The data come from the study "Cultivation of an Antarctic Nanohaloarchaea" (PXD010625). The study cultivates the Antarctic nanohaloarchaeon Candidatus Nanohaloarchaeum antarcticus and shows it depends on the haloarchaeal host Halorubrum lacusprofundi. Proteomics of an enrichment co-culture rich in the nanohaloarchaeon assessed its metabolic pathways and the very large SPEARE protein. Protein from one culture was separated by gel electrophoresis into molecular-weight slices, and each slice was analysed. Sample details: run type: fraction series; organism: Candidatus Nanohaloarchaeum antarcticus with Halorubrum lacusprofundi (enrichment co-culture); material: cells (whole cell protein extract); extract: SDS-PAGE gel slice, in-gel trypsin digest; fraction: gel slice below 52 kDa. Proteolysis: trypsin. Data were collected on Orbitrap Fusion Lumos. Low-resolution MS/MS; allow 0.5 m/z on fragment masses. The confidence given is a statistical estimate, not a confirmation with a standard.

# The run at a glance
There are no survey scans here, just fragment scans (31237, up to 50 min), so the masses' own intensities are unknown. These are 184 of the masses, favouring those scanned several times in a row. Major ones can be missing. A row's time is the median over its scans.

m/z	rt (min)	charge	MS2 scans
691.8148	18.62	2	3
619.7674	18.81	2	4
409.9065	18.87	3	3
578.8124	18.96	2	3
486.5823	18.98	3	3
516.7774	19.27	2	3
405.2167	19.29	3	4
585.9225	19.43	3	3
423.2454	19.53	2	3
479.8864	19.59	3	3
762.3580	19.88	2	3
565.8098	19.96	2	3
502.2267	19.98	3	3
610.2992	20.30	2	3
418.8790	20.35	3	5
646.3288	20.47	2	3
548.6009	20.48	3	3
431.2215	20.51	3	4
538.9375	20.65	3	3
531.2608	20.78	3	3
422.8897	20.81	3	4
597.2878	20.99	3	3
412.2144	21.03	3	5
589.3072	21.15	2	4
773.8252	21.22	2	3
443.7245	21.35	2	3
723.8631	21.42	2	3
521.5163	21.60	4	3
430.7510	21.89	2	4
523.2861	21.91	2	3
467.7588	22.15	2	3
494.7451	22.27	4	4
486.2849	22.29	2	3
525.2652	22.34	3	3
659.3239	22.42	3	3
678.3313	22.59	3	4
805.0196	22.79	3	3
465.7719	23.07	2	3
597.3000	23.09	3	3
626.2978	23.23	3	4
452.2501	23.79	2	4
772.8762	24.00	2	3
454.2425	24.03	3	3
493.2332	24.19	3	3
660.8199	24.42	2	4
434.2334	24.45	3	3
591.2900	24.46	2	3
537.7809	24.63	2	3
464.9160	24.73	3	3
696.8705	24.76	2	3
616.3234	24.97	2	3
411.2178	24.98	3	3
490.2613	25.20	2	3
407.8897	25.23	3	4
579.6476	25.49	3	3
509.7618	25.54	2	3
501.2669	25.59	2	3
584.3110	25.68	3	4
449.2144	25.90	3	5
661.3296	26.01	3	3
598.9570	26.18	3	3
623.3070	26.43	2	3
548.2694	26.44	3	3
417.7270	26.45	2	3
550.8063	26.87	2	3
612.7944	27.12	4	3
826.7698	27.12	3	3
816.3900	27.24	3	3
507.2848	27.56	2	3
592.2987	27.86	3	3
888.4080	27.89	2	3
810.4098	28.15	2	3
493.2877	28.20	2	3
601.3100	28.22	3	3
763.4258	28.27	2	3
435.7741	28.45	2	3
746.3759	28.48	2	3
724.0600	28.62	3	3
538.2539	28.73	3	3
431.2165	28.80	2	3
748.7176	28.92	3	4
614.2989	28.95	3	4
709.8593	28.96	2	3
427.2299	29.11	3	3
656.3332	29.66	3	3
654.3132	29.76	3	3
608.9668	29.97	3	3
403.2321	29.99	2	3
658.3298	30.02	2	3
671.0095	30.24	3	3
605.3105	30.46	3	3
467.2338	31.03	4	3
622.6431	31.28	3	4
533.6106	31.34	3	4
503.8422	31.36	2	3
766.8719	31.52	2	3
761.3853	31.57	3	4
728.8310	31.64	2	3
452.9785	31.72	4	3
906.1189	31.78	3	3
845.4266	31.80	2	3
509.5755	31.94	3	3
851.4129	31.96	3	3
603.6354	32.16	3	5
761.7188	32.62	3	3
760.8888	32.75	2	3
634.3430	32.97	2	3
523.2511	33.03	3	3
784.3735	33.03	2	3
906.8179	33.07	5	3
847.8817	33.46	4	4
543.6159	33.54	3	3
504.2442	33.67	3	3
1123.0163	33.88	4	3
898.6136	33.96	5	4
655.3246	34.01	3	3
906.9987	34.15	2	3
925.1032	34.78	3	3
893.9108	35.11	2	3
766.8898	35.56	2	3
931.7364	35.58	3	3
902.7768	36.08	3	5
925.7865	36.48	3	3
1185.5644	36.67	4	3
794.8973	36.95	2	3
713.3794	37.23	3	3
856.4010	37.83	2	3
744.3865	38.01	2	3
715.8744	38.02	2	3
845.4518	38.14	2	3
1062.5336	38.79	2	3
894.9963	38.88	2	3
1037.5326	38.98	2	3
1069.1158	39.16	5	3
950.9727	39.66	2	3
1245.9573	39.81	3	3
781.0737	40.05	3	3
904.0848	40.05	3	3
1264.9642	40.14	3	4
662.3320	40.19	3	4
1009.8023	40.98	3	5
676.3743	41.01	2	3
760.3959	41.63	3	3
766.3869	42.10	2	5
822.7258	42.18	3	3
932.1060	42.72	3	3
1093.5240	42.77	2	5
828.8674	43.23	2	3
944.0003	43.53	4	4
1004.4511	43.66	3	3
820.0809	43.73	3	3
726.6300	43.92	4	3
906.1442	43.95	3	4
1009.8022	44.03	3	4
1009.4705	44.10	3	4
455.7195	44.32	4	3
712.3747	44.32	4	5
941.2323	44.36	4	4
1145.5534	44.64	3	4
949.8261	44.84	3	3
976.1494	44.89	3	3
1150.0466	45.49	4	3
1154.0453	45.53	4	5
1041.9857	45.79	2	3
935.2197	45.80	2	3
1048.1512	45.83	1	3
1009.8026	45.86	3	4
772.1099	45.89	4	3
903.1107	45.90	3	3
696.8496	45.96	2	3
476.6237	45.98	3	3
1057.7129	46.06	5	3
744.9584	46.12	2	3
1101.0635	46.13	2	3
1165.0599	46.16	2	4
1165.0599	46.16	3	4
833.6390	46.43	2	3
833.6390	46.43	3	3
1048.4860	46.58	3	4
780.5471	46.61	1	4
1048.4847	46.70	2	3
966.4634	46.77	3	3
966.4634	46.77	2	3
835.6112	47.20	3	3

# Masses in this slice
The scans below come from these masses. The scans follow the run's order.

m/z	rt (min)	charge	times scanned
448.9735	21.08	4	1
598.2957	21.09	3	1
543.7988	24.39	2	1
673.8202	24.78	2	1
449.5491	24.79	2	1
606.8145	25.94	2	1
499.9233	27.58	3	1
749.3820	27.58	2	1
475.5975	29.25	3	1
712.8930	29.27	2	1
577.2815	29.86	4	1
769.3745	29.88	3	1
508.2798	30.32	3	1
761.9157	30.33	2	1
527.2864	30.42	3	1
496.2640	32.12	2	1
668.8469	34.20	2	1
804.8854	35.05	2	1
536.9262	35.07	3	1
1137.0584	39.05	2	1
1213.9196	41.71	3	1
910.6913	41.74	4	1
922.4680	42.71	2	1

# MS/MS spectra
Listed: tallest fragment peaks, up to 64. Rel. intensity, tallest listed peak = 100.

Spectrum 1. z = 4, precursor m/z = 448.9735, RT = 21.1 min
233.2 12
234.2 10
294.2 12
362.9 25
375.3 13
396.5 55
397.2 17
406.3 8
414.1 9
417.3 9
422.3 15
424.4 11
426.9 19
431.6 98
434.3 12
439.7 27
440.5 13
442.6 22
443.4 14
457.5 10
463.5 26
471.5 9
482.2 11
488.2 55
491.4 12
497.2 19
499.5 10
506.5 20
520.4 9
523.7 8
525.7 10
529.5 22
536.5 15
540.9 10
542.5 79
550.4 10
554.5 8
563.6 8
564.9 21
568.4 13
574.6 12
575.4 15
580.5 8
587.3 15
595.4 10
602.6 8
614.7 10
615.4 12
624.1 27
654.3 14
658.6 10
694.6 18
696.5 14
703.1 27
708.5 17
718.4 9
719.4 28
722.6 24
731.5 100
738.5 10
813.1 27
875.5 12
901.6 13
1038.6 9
Top hit: APYGGGIRAPEHHSESK, probability 98%
Interpreted peaks:
y5: 587.3
y13++: 703.1
y14++: 731.5
y14+++: 488.2
y15++: 813.1
y15+++: 542.5
b9++: 422.3
y10-H2O++: 580.5

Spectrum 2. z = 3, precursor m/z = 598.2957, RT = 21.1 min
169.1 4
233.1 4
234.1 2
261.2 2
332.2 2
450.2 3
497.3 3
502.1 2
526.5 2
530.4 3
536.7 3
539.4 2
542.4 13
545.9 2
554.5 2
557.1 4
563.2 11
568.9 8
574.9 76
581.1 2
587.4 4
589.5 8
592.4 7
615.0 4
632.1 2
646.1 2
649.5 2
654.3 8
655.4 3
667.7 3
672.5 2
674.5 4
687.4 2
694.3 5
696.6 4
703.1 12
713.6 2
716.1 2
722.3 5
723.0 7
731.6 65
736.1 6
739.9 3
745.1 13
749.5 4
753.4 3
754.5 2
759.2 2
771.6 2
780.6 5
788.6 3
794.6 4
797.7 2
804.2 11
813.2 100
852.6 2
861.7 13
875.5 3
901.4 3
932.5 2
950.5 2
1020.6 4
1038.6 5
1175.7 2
The same neutral mass as scan 1, at another charge and at about the same time. Recurring here: scan 1's y5, y13++, y14++, y15++ and y15+++.
Top hit: APYGGGIRAPEHHSESK, probability 99%
Interpreted peaks:
y4: 450.2
y5: 587.4
y8: 950.5
y10++: 589.5
y12++: 674.5
y13++: 703.1
y14++: 731.6
y15++: 813.2
y15+++: 542.4
y16++: 861.7
y16+++: 574.9
b2: 169.1
b3: 332.2
b14++: 716.1
b15++: 780.6
y15-H2O++: 804.2

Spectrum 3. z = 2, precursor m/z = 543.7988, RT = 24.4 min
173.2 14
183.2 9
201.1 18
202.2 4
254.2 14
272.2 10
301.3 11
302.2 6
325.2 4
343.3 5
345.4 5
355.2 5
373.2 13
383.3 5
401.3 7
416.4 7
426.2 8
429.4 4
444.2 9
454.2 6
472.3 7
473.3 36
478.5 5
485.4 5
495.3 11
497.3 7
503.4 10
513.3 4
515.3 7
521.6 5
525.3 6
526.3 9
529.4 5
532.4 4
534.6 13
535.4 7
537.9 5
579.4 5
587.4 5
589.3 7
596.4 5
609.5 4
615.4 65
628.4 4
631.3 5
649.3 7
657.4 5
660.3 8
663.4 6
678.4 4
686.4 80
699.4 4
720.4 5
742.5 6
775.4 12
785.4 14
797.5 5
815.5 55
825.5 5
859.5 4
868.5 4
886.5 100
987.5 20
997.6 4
Top hit: VTAEAAAGAVAR, probability 99%
Interpreted peaks:
y3: 345.4
y4: 416.4
y5: 473.3
y7: 615.4
y8: 686.4
y9: 815.5
y10: 886.5
y11: 987.5
b2: 201.1
b3: 272.2
b4: 401.3
b5: 472.3
b9: 742.5
y9-H2O: 797.5
y10-H2O: 868.5
b2-H2O: 183.2
b3-H2O: 254.2
b4-H2O: 383.3
b5-H2O: 454.2
b6-H2O: 525.3
b7-H2O: 596.4
a2: 173.2
a4: 373.2
a5 or y10++: 444.2
y6-H2O or b6-NH3: 526.3

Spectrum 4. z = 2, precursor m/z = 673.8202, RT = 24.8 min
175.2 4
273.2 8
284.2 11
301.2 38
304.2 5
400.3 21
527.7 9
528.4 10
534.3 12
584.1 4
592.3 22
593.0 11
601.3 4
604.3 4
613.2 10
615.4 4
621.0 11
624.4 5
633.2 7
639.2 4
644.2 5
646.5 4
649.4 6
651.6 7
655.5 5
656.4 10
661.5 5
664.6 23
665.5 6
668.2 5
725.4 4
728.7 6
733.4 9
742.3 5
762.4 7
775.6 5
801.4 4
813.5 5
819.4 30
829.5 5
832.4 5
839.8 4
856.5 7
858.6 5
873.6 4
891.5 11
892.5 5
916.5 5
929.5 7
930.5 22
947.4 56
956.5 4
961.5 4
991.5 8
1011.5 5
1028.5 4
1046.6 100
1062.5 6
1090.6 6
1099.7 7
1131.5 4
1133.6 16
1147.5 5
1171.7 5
Top hit: YHVQGLDTEER, probability 99%
Interpreted peaks:
y1: 175.2
y2: 304.2
y4: 534.3
y5: 649.4
y6: 762.4
y7: 819.4
y8: 947.4
y9: 1046.6
y10++: 592.3
b2: 301.2
b3: 400.3
b4: 528.4
b7: 813.5
y7-H2O: 801.4
y8-H2O: 929.5
y8-NH3: 930.5
y9-H2O: 1028.5
a2: 273.2
b2-NH3 or b5-H2O++: 284.2
p-H2O++: 664.6

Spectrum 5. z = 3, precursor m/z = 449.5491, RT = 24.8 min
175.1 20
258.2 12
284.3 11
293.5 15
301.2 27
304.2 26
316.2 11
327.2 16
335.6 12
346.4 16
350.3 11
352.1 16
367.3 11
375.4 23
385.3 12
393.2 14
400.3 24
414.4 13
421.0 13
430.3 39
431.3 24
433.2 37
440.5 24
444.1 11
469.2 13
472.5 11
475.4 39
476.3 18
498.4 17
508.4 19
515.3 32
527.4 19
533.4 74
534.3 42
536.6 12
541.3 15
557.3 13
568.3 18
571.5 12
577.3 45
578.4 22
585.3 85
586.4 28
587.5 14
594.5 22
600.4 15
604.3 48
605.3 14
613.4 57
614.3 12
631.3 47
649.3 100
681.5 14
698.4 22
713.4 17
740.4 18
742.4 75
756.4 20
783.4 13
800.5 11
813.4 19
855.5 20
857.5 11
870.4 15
The same neutral mass as scan 4, in a different charge state and at about the same time. Recurring here: scan 4's b2, b3, b7, y1, y2, y4 and y5.
Top hit: YHVQGLDTEER, probability 99%
Interpreted peaks:
y1: 175.1
y2: 304.2
y3: 433.2
y4: 534.3
y5: 649.3
b2: 301.2
b3: 400.3
b5: 585.3
b5++: 293.5
b6: 698.4
b7: 813.4
b5 isotope: 586.4

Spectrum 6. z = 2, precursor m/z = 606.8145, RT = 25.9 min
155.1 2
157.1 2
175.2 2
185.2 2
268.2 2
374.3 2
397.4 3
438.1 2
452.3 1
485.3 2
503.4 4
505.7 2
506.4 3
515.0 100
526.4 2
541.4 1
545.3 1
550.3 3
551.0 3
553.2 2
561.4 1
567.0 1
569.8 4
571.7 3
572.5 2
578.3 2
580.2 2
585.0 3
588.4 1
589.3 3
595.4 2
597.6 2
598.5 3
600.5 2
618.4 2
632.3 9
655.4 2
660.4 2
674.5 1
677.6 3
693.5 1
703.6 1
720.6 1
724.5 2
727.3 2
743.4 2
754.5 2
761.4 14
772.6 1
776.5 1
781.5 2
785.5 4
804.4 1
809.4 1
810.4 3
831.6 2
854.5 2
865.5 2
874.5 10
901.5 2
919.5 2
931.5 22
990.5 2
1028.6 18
Top hit: LAPGLEEEAQR, probability 99%
Interpreted peaks:
y4: 503.4
y5: 632.3
y6: 761.4
y7: 874.5
y8: 931.5
y9: 1028.6
y9++: 515.0
y10++: 550.3
y6-H2O: 743.4

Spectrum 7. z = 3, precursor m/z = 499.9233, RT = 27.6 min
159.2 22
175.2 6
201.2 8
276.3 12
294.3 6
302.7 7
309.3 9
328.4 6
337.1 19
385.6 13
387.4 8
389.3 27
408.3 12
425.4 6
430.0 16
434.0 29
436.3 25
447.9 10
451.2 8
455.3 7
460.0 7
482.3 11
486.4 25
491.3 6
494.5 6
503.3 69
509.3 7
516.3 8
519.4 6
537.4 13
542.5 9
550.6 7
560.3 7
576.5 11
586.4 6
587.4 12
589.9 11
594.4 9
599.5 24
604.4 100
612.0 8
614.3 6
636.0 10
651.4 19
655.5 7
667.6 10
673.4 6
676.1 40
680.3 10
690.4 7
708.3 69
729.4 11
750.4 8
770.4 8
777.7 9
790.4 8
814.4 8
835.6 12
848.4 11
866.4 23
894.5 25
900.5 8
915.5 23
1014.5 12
Top hit: GAAHVTGGGWTNLTR, probability 99%
Interpreted peaks:
y1: 175.2
y2: 276.3
y3: 389.3
y4: 503.3
y5: 604.4
y5++: 302.7
y6: 790.4
b4: 337.1
b5: 436.3
b6: 537.4
b7: 594.4
b8: 651.4
b9: 708.3
b10: 894.5
b10++: 447.9
b13++: 612.0
y5-H2O: 586.4
y5-NH3: 587.4
b6-H2O: 519.4
b9-H2O: 690.4
a5: 408.3
a6: 509.3
imm(W): 159.2

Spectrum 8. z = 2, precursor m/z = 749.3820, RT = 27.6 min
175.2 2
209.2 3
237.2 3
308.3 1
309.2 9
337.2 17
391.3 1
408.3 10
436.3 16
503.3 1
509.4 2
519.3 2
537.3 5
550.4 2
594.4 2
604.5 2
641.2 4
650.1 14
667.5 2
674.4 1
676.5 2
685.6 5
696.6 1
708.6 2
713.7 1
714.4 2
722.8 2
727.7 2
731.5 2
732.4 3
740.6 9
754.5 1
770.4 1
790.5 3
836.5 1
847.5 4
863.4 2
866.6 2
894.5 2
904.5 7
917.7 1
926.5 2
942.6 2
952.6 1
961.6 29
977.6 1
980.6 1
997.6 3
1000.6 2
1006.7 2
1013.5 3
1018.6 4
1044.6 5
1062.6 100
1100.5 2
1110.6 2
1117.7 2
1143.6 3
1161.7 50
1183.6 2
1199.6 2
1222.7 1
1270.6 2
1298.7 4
Same neutral mass as scan 7, in a different charge state and at about the same time. The peaks in common include scan 7's b4, b5, b6, b7, b10, y1, y5 and y6.
Top hit: GAAHVTGGGWTNLTR, probability 99%
Interpreted peaks:
y1: 175.2
y5: 604.5
y6: 790.5
y7: 847.5
y8: 904.5
y9: 961.6
y10: 1062.6
y11: 1161.7
y12: 1298.7
y12++: 650.1
y13++: 685.6
b4: 337.2
b5: 436.3
b6: 537.3
b7: 594.4
b10: 894.5
b13: 1222.7
y10-H2O: 1044.6
y11-H2O: 1143.6
a4: 309.2
a5: 408.3
p-H2O++: 740.6

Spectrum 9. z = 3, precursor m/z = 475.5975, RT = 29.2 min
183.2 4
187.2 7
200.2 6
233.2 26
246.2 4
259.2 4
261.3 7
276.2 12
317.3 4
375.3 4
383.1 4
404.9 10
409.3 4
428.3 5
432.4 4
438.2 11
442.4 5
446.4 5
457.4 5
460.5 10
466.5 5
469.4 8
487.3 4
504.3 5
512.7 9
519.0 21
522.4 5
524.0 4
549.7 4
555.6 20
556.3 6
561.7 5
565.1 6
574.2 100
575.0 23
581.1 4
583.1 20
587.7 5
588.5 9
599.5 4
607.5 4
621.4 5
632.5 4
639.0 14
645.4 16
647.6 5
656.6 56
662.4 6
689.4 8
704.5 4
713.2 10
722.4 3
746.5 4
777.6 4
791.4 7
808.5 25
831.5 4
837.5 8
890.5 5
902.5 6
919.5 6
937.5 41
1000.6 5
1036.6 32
Top hit: LFQVEYAKEAVK, probability 99%
Interpreted peaks:
y2: 246.2
y3: 317.3
y4: 446.4
y6: 645.4
y7: 808.5
y7++: 404.9
y8: 937.5
y8++: 469.4
y9: 1036.6
y9++: 519.0
y10++: 583.1
y11++: 656.6
y11+++: 438.2
b2: 261.3
y4-H2O: 428.3
y8-H2O: 919.5
y8-H2O++: 460.5
a2: 233.2

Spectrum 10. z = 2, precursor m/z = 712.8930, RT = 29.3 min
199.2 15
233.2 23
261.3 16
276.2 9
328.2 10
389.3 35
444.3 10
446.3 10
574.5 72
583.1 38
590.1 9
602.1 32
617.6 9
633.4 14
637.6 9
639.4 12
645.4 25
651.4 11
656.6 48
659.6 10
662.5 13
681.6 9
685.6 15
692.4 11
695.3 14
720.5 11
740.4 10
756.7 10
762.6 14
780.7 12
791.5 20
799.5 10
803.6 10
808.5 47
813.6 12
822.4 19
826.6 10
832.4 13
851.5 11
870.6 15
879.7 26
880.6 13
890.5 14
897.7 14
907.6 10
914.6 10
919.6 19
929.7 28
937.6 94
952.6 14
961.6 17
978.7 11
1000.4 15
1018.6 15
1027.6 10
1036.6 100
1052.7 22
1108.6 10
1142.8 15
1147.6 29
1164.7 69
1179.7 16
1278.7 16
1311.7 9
Same neutral mass as scan 9, in a different charge state and at about the same time. Recurring here: scan 9's b2, y4, y6, y7, y8, y9, y10++ and y11++.
Top hit: LFQVEYAKEAVK, probability 99%
Interpreted peaks:
y4: 446.3
y5: 574.5
y6: 645.4
y7: 808.5
y8: 937.6
y9: 1036.6
y10: 1164.7
y10++: 583.1
y11: 1311.7
y11++: 656.6
b2: 261.3
b3: 389.3
b7: 851.5
b9: 1108.6
b10: 1179.7
b11: 1278.7
y7-NH3: 791.5
y10-NH3: 1147.6
b8-H2O: 961.6
a2: 233.2

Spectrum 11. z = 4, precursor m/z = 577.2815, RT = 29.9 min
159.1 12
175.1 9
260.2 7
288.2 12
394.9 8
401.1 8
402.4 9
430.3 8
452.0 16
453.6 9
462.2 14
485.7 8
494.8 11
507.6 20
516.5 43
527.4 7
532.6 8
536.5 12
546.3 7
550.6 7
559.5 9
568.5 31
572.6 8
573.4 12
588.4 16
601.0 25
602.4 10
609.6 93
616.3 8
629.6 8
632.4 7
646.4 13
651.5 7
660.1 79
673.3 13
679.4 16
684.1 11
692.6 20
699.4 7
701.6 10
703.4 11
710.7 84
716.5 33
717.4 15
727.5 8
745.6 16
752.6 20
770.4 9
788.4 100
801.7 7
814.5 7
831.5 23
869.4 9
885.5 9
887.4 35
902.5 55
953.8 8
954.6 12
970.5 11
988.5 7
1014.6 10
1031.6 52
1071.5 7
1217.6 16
Top hit: AAEKTGDDVTTWEANEWVKR, probability 99%
Interpreted peaks:
y1: 175.1
y3: 402.4
y4: 588.4
y5: 717.4
y6: 831.5
y7: 902.5
y7++: 452.0
y8: 1031.6
y8++: 516.5
y9: 1217.6
y9++: 609.6
y10++: 660.1
y11++: 710.7
b7: 673.3
b8: 788.4
b8++: 394.9
b9: 887.4
b10: 988.5
b10++: 494.8
y5-H2O: 699.4
y6-NH3: 814.5
y7-NH3: 885.5
y8-NH3: 1014.6
y11-H2O++: 701.6
b8-H2O: 770.4
b9-H2O: 869.4
b10-H2O: 970.5
b10-H2O++: 485.7
b11-H2O: 1071.5
imm(W): 159.1

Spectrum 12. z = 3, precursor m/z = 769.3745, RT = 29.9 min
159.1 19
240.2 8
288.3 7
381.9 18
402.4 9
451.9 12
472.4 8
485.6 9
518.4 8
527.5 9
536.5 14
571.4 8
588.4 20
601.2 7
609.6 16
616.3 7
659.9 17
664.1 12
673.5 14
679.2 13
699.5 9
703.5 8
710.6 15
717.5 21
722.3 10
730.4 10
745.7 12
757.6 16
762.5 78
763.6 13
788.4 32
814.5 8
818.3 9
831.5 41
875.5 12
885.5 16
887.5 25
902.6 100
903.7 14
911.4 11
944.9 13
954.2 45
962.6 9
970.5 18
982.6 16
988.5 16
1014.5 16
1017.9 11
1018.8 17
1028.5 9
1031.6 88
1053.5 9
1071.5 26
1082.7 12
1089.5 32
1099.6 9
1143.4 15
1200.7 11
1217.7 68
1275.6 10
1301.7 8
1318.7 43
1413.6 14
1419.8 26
The same neutral mass as scan 11, in a different charge state and at about the same time. Shared peaks include scan 11's y6, y7, y7++, y8, y9, y9++, y10++ and y11++.
Top hit: AAEKTGDDVTTWEANEWVKR, probability 99%
Interpreted peaks:
y3: 402.4
y4: 588.4
y5: 717.5
y6: 831.5
y7: 902.6
y7++: 451.9
y8: 1031.6
y9: 1217.7
y9++: 609.6
y10: 1318.7
y10++: 659.9
y11: 1419.8
y11++: 710.6
y16++: 954.2
y17++: 1017.9
y17+++: 679.2
y18++: 1082.7
y18+++: 722.3
b7: 673.5
b8: 788.4
b9: 887.5
b10: 988.5
b11: 1089.5
b12: 1275.6
y4-NH3: 571.4
y5-H2O: 699.5
y6-NH3: 814.5
y7-NH3: 885.5
y8-NH3: 1014.5
y9-NH3: 1200.7
y10-NH3: 1301.7
b10-H2O: 970.5
b11-H2O: 1071.5
b11-H2O++: 536.5
imm(W): 159.1

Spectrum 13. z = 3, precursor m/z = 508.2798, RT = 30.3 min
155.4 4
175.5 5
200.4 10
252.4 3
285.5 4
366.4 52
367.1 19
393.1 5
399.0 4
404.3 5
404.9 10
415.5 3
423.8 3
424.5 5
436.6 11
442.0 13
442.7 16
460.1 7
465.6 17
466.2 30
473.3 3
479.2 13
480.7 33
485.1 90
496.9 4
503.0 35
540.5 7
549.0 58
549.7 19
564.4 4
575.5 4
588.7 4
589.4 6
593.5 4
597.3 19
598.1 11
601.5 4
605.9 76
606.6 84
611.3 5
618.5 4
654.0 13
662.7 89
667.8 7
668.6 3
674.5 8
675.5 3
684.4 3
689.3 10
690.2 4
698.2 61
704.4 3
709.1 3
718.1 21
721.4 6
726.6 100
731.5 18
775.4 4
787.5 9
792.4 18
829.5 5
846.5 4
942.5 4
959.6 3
Top hit: AGALNHLDIWTRR, probability 99%
Interpreted peaks:
y4: 618.5
y5: 731.5
y6: 846.5
y6++: 423.8
y7: 959.6
y7++: 480.7
y8++: 549.0
y9++: 605.9
y10++: 662.7
y10+++: 442.0
y11++: 698.2
y11+++: 465.6
y12++: 726.6
y12+++: 485.1
b6: 564.4
b8: 792.4
y4-NH3: 601.5
y8+++ or y5++: 366.4

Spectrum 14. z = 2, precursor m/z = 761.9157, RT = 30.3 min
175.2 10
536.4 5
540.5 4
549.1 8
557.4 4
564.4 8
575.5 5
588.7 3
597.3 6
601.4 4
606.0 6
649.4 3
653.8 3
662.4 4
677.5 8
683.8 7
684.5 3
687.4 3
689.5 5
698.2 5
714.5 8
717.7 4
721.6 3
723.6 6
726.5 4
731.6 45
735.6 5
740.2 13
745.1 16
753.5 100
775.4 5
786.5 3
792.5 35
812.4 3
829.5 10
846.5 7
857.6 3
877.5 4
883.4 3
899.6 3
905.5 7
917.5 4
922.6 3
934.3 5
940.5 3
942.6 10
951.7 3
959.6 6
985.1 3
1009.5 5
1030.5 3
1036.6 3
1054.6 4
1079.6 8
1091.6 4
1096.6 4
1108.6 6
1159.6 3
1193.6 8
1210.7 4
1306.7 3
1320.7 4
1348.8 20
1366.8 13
The same neutral mass as scan 13, in a different charge state and at about the same time. Shared peaks include that scan's b8, y5, y6, y7, y8++, y9++, y10++ and y12++.
Top hit: AGALNHLDIWTRR, probability 99%
Interpreted peaks:
y1: 175.2
y5: 731.6
y6: 846.5
y7: 959.6
y8: 1096.6
y8++: 549.1
y9: 1210.7
y9++: 606.0
y10++: 662.4
y12++: 726.5
b6: 564.4
b7: 677.5
b8: 792.5
b9: 905.5
b10: 1091.6
b12: 1348.8
y4-NH3: 601.4
y5-NH3: 714.5
y6-NH3: 829.5
y7-NH3: 942.6
y8-NH3: 1079.6
y9-NH3: 1193.6
y10-NH3: 1306.7
b8-NH3: 775.4
a7: 649.4
a9: 877.5
a12: 1320.7

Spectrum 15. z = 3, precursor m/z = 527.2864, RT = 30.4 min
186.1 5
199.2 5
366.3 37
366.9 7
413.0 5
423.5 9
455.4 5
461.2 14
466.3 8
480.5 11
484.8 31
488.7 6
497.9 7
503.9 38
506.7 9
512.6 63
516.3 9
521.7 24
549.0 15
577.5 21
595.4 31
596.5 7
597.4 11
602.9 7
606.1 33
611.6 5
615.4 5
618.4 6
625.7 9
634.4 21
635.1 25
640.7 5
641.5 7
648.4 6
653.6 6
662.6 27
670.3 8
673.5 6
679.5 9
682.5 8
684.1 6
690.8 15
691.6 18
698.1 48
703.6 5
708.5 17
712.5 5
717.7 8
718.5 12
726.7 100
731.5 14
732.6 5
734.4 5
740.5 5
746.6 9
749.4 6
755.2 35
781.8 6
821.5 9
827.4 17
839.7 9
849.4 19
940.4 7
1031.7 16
Top hit: [+57.0215]-AGALNHLDIWTRR, probability 50%; alternatively AGALNH[+57.0215]LDIWTRR, probability 20%
Interpreted peaks, assuming the first:
y4: 618.4
y5: 731.5
y7++: 480.5
y8++: 549.0
y9++: 606.1
y10++: 662.6
y11++: 698.1
y12++: 726.7
y12+++: 484.8
b2: 186.1
b7: 734.4
b8: 849.4
b11++: 625.7
b12++: 703.6
b5-H2O: 466.3
y8+++ or y5++: 366.3
y5 isotope: 732.6

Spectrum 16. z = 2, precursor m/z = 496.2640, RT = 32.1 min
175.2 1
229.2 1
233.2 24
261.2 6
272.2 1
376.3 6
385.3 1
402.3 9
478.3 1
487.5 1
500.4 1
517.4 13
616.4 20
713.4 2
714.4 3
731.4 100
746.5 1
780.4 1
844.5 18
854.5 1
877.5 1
Top hit: M[+15.9949]LQDKVNK, probability 40%; alternatively FIAQEVER, probability 20%
Interpreted peaks, assuming the first:
y6: 731.4
y7: 844.5
a2: 233.2

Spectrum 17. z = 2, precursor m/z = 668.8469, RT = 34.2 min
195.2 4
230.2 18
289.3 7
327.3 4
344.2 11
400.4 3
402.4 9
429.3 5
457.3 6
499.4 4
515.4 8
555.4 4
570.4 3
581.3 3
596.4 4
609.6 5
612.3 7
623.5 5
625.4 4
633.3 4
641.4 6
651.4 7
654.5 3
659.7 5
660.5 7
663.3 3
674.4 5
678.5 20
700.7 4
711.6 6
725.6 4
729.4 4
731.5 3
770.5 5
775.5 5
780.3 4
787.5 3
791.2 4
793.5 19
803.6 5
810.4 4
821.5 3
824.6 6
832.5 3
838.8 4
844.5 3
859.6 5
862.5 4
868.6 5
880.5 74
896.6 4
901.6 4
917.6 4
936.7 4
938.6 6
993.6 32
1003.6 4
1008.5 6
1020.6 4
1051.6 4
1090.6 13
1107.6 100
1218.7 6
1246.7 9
Top hit: TQNLSDYILGGR, probability 99%
Interpreted peaks:
y3: 289.3
y4: 402.4
y5: 515.4
y6: 678.5
y7: 793.5
y8: 880.5
y9: 993.6
y10: 1107.6
b2: 230.2
b3: 344.2
b4: 457.3
y7-H2O: 775.5
y8-H2O: 862.5
y10-NH3: 1090.6
y11-NH3: 1218.7
b3-NH3: 327.3
b6-H2O: 641.4
b8-H2O: 917.6
a4: 429.3
a9: 1020.6

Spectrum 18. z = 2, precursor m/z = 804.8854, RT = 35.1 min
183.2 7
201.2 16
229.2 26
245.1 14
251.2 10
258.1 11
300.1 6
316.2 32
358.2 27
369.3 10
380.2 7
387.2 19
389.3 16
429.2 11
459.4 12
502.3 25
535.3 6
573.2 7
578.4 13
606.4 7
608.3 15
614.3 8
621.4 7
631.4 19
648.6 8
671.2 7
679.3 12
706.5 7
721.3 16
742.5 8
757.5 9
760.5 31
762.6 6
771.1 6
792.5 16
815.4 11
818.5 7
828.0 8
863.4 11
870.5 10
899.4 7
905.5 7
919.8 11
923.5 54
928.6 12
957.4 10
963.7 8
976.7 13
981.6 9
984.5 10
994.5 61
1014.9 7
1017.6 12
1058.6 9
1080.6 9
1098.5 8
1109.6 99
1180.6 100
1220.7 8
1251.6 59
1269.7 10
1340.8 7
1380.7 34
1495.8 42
Top hit: IDEAADAYEELLEK, probability 99%
Interpreted peaks:
y3: 389.3
y4: 502.3
y5: 631.4
y6: 760.5
y7: 923.5
y8: 994.5
y9: 1109.6
y10: 1180.6
y11: 1251.6
y12: 1380.7
y13: 1495.8
b2: 229.2
b3: 358.2
b4: 429.2
b11: 1220.7
y2-H2O: 258.1
y5-NH3: 614.3
y6-H2O: 742.5
y7-H2O: 905.5
a2: 201.2

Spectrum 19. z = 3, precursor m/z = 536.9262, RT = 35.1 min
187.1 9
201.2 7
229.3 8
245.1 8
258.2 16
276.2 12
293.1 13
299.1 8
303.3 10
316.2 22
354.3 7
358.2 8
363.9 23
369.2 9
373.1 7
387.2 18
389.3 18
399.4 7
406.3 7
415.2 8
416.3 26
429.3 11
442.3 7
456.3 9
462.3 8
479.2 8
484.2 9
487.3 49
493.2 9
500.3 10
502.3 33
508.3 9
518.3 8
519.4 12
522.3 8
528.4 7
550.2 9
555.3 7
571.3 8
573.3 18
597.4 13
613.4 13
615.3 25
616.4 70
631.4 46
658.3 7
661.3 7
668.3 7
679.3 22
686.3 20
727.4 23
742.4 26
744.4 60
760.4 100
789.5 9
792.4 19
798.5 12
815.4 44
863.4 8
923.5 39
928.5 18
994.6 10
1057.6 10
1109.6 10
The same neutral mass as scan 18, in a different charge state and at about the same time. Shared peaks include scan 18's b4, y3, y4, y5, y6, y7, y8 and y9.
Top hit: IDEAADAYEELLEK, probability 99%
Interpreted peaks:
y2: 276.2
y3: 389.3
y4: 502.3
y5: 631.4
y5++: 316.2
y6: 760.4
y7: 923.5
y7++: 462.3
y8: 994.6
y9: 1109.6
y9++: 555.3
b2: 229.3
b3: 358.2
b4: 429.3
b5: 500.3
b6: 615.3
b7: 686.3
y2-H2O: 258.2
y5-H2O: 613.4
y6-H2O: 742.4
b7-H2O: 668.3
b8-H2O++: 416.3
a2: 201.2

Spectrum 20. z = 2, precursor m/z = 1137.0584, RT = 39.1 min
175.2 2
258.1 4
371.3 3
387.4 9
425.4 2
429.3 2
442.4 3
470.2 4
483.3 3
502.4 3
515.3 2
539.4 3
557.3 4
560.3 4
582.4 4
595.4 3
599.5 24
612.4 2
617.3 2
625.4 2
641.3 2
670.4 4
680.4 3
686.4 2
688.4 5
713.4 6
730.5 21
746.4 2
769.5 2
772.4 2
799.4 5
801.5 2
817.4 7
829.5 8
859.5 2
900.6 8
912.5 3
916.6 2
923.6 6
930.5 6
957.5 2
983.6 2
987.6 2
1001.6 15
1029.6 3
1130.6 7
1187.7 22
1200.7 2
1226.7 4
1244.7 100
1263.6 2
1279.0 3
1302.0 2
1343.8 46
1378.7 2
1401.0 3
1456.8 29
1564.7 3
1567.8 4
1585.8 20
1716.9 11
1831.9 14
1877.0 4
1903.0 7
Top hit: GAELADMELVGGETAVMPDVIR, probability 99%
Interpreted peaks:
y1: 175.2
y3: 387.4
y4: 502.4
y5: 599.5
y6: 730.5
y7: 829.5
y8: 900.6
y9: 1001.6
y10: 1130.6
y11: 1187.7
y12: 1244.7
y13: 1343.8
y14: 1456.8
y15: 1585.8
y16: 1716.9
y17: 1831.9
y17++: 916.6
y18: 1903.0
b3: 258.1
b4: 371.3
b5: 442.4
b6: 557.3
b7: 688.4
b8: 817.4
b9: 930.5
b10: 1029.6
y5-NH3: 582.4
y6-NH3: 713.4
y9-H2O: 983.6
y12-H2O: 1226.7
y15-H2O: 1567.8
b6-H2O: 539.4
b7-H2O: 670.4
b8-H2O: 799.4
b9-H2O: 912.5

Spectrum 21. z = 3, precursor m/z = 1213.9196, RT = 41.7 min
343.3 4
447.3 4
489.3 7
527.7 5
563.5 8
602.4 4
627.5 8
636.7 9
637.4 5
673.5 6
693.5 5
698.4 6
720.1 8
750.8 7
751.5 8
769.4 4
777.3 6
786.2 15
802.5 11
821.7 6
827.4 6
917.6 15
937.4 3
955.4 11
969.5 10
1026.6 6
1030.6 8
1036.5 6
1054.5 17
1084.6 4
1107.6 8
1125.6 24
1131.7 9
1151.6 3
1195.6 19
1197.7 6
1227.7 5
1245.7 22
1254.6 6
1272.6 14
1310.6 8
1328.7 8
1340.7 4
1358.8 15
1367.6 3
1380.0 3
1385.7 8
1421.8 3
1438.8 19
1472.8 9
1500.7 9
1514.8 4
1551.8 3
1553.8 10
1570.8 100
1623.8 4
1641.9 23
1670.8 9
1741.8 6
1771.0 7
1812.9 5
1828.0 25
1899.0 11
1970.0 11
Top hit: ESDSHAAEQVAFLDAVAAGEAPDINTIDEALSVQR, probability 99%
Interpreted peaks:
y4: 489.3
y5: 602.4
y6: 673.5
y7: 802.5
y8: 917.6
y9: 1030.6
y10: 1131.7
y11: 1245.7
y12: 1358.8
y14: 1570.8
y15: 1641.9
y15++: 821.7
y16: 1771.0
y17: 1828.0
y18: 1899.0
y19: 1970.0
b6: 627.5
b7: 698.4
b8: 827.4
b9: 955.4
b10: 1054.5
b11: 1125.6
b11++: 563.5
b12: 1272.6
b12++: 636.7
b13: 1385.7
b13++: 693.5
b14: 1500.7
b14++: 750.8
b16: 1670.8
b17: 1741.8
b18: 1812.9
y11-H2O: 1227.7
y12-H2O: 1340.7
y15-H2O: 1623.8
b9-H2O: 937.4
b10-H2O: 1036.5
b11-H2O: 1107.6
b12-H2O: 1254.6
b13-H2O: 1367.6
a14: 1472.8
y14++ or b15++: 786.2
y14-NH3 or b15-H2O: 1553.8

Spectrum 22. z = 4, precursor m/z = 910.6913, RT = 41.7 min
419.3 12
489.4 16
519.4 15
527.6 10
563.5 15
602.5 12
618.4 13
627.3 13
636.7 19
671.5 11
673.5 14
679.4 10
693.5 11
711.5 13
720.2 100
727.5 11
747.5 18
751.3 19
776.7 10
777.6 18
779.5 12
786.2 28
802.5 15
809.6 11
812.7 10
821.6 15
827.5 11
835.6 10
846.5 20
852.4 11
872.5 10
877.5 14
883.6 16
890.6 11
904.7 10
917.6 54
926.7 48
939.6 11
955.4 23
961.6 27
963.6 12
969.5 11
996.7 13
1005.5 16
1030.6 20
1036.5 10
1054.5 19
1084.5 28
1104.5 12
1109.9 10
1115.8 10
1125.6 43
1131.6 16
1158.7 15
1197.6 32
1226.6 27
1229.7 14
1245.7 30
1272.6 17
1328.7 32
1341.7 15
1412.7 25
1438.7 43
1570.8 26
The same neutral mass as scan 21, at another charge and at about the same time. The peaks in common include scan 21's y6, y7, y8, y9, y10, y11, y14 and y15++.
Top hit: ESDSHAAEQVAFLDAVAAGEAPDINTIDEALSVQR, probability 99%
Interpreted peaks:
y4: 489.4
y5: 602.5
y6: 673.5
y7: 802.5
y8: 917.6
y9: 1030.6
y10: 1131.6
y11: 1245.7
y14: 1570.8
y15++: 821.6
b4: 419.3
b6: 627.3
b8: 827.5
b9: 955.4
b10: 1054.5
b11: 1125.6
b11++: 563.5
b12: 1272.6
b13++: 693.5
b24++: 1197.6
b10-H2O: 1036.5
b19-H2O++: 926.7

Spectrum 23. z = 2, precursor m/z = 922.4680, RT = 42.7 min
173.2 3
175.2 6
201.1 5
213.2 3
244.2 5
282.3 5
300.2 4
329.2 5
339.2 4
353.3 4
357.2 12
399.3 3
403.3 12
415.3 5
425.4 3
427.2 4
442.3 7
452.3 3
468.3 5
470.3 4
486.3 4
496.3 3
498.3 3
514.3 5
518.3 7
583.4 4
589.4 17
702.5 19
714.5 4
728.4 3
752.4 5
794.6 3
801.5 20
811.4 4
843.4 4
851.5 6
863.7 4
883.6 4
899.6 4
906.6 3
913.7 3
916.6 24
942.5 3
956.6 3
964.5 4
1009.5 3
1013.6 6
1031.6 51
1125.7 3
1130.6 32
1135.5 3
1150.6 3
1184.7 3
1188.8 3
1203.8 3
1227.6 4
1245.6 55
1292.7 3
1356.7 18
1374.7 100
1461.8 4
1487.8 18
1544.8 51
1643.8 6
Top hit: LSVGIEDVDDVIADLDR, probability 99%
Interpreted peaks:
y1: 175.2
y3: 403.3
y4: 518.3
y5: 589.4
y6: 702.5
y7: 801.5
y8: 916.6
y9: 1031.6
y10: 1130.6
y11: 1245.6
y12: 1374.7
y13: 1487.8
y14: 1544.8
y15: 1643.8
b2: 201.1
b3: 300.2
b4: 357.2
b5: 470.3
b7: 714.5
y9-H2O: 1013.6
y12-H2O: 1356.7
b3-H2O: 282.3
b4-H2O: 339.2
b5-H2O: 452.3
a2: 173.2
a4: 329.2
a5: 442.3
p-H2O++: 913.7

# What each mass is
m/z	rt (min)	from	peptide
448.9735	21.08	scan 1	APYGGGIRAPEHHSESK
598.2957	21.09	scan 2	APYGGGIRAPEHHSESK
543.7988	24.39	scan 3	VTAEAAAGAVAR
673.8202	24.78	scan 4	YHVQGLDTEER
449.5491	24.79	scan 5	YHVQGLDTEER
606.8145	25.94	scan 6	LAPGLEEEAQR
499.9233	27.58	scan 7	GAAHVTGGGWTNLTR
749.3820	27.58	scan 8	GAAHVTGGGWTNLTR
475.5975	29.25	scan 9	LFQVEYAKEAVK
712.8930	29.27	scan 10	LFQVEYAKEAVK
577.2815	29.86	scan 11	AAEKTGDDVTTWEANEWVKR
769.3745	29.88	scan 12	AAEKTGDDVTTWEANEWVKR
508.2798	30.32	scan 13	AGALNHLDIWTRR
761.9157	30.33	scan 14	AGALNHLDIWTRR
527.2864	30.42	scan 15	[+57.0215]-AGALNHLDIWTRR (only a guess)
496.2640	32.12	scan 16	M[+15.9949]LQDKVNK (only a guess)
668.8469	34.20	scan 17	TQNLSDYILGGR
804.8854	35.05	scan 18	IDEAADAYEELLEK
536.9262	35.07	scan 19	IDEAADAYEELLEK
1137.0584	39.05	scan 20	GAELADMELVGGETAVMPDVIR
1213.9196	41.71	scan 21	ESDSHAAEQVAFLDAVAAGEAPDINTIDEALSVQR
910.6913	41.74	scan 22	ESDSHAAEQVAFLDAVAAGEAPDINTIDEALSVQR
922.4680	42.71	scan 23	LSVGIEDVDDVIADLDR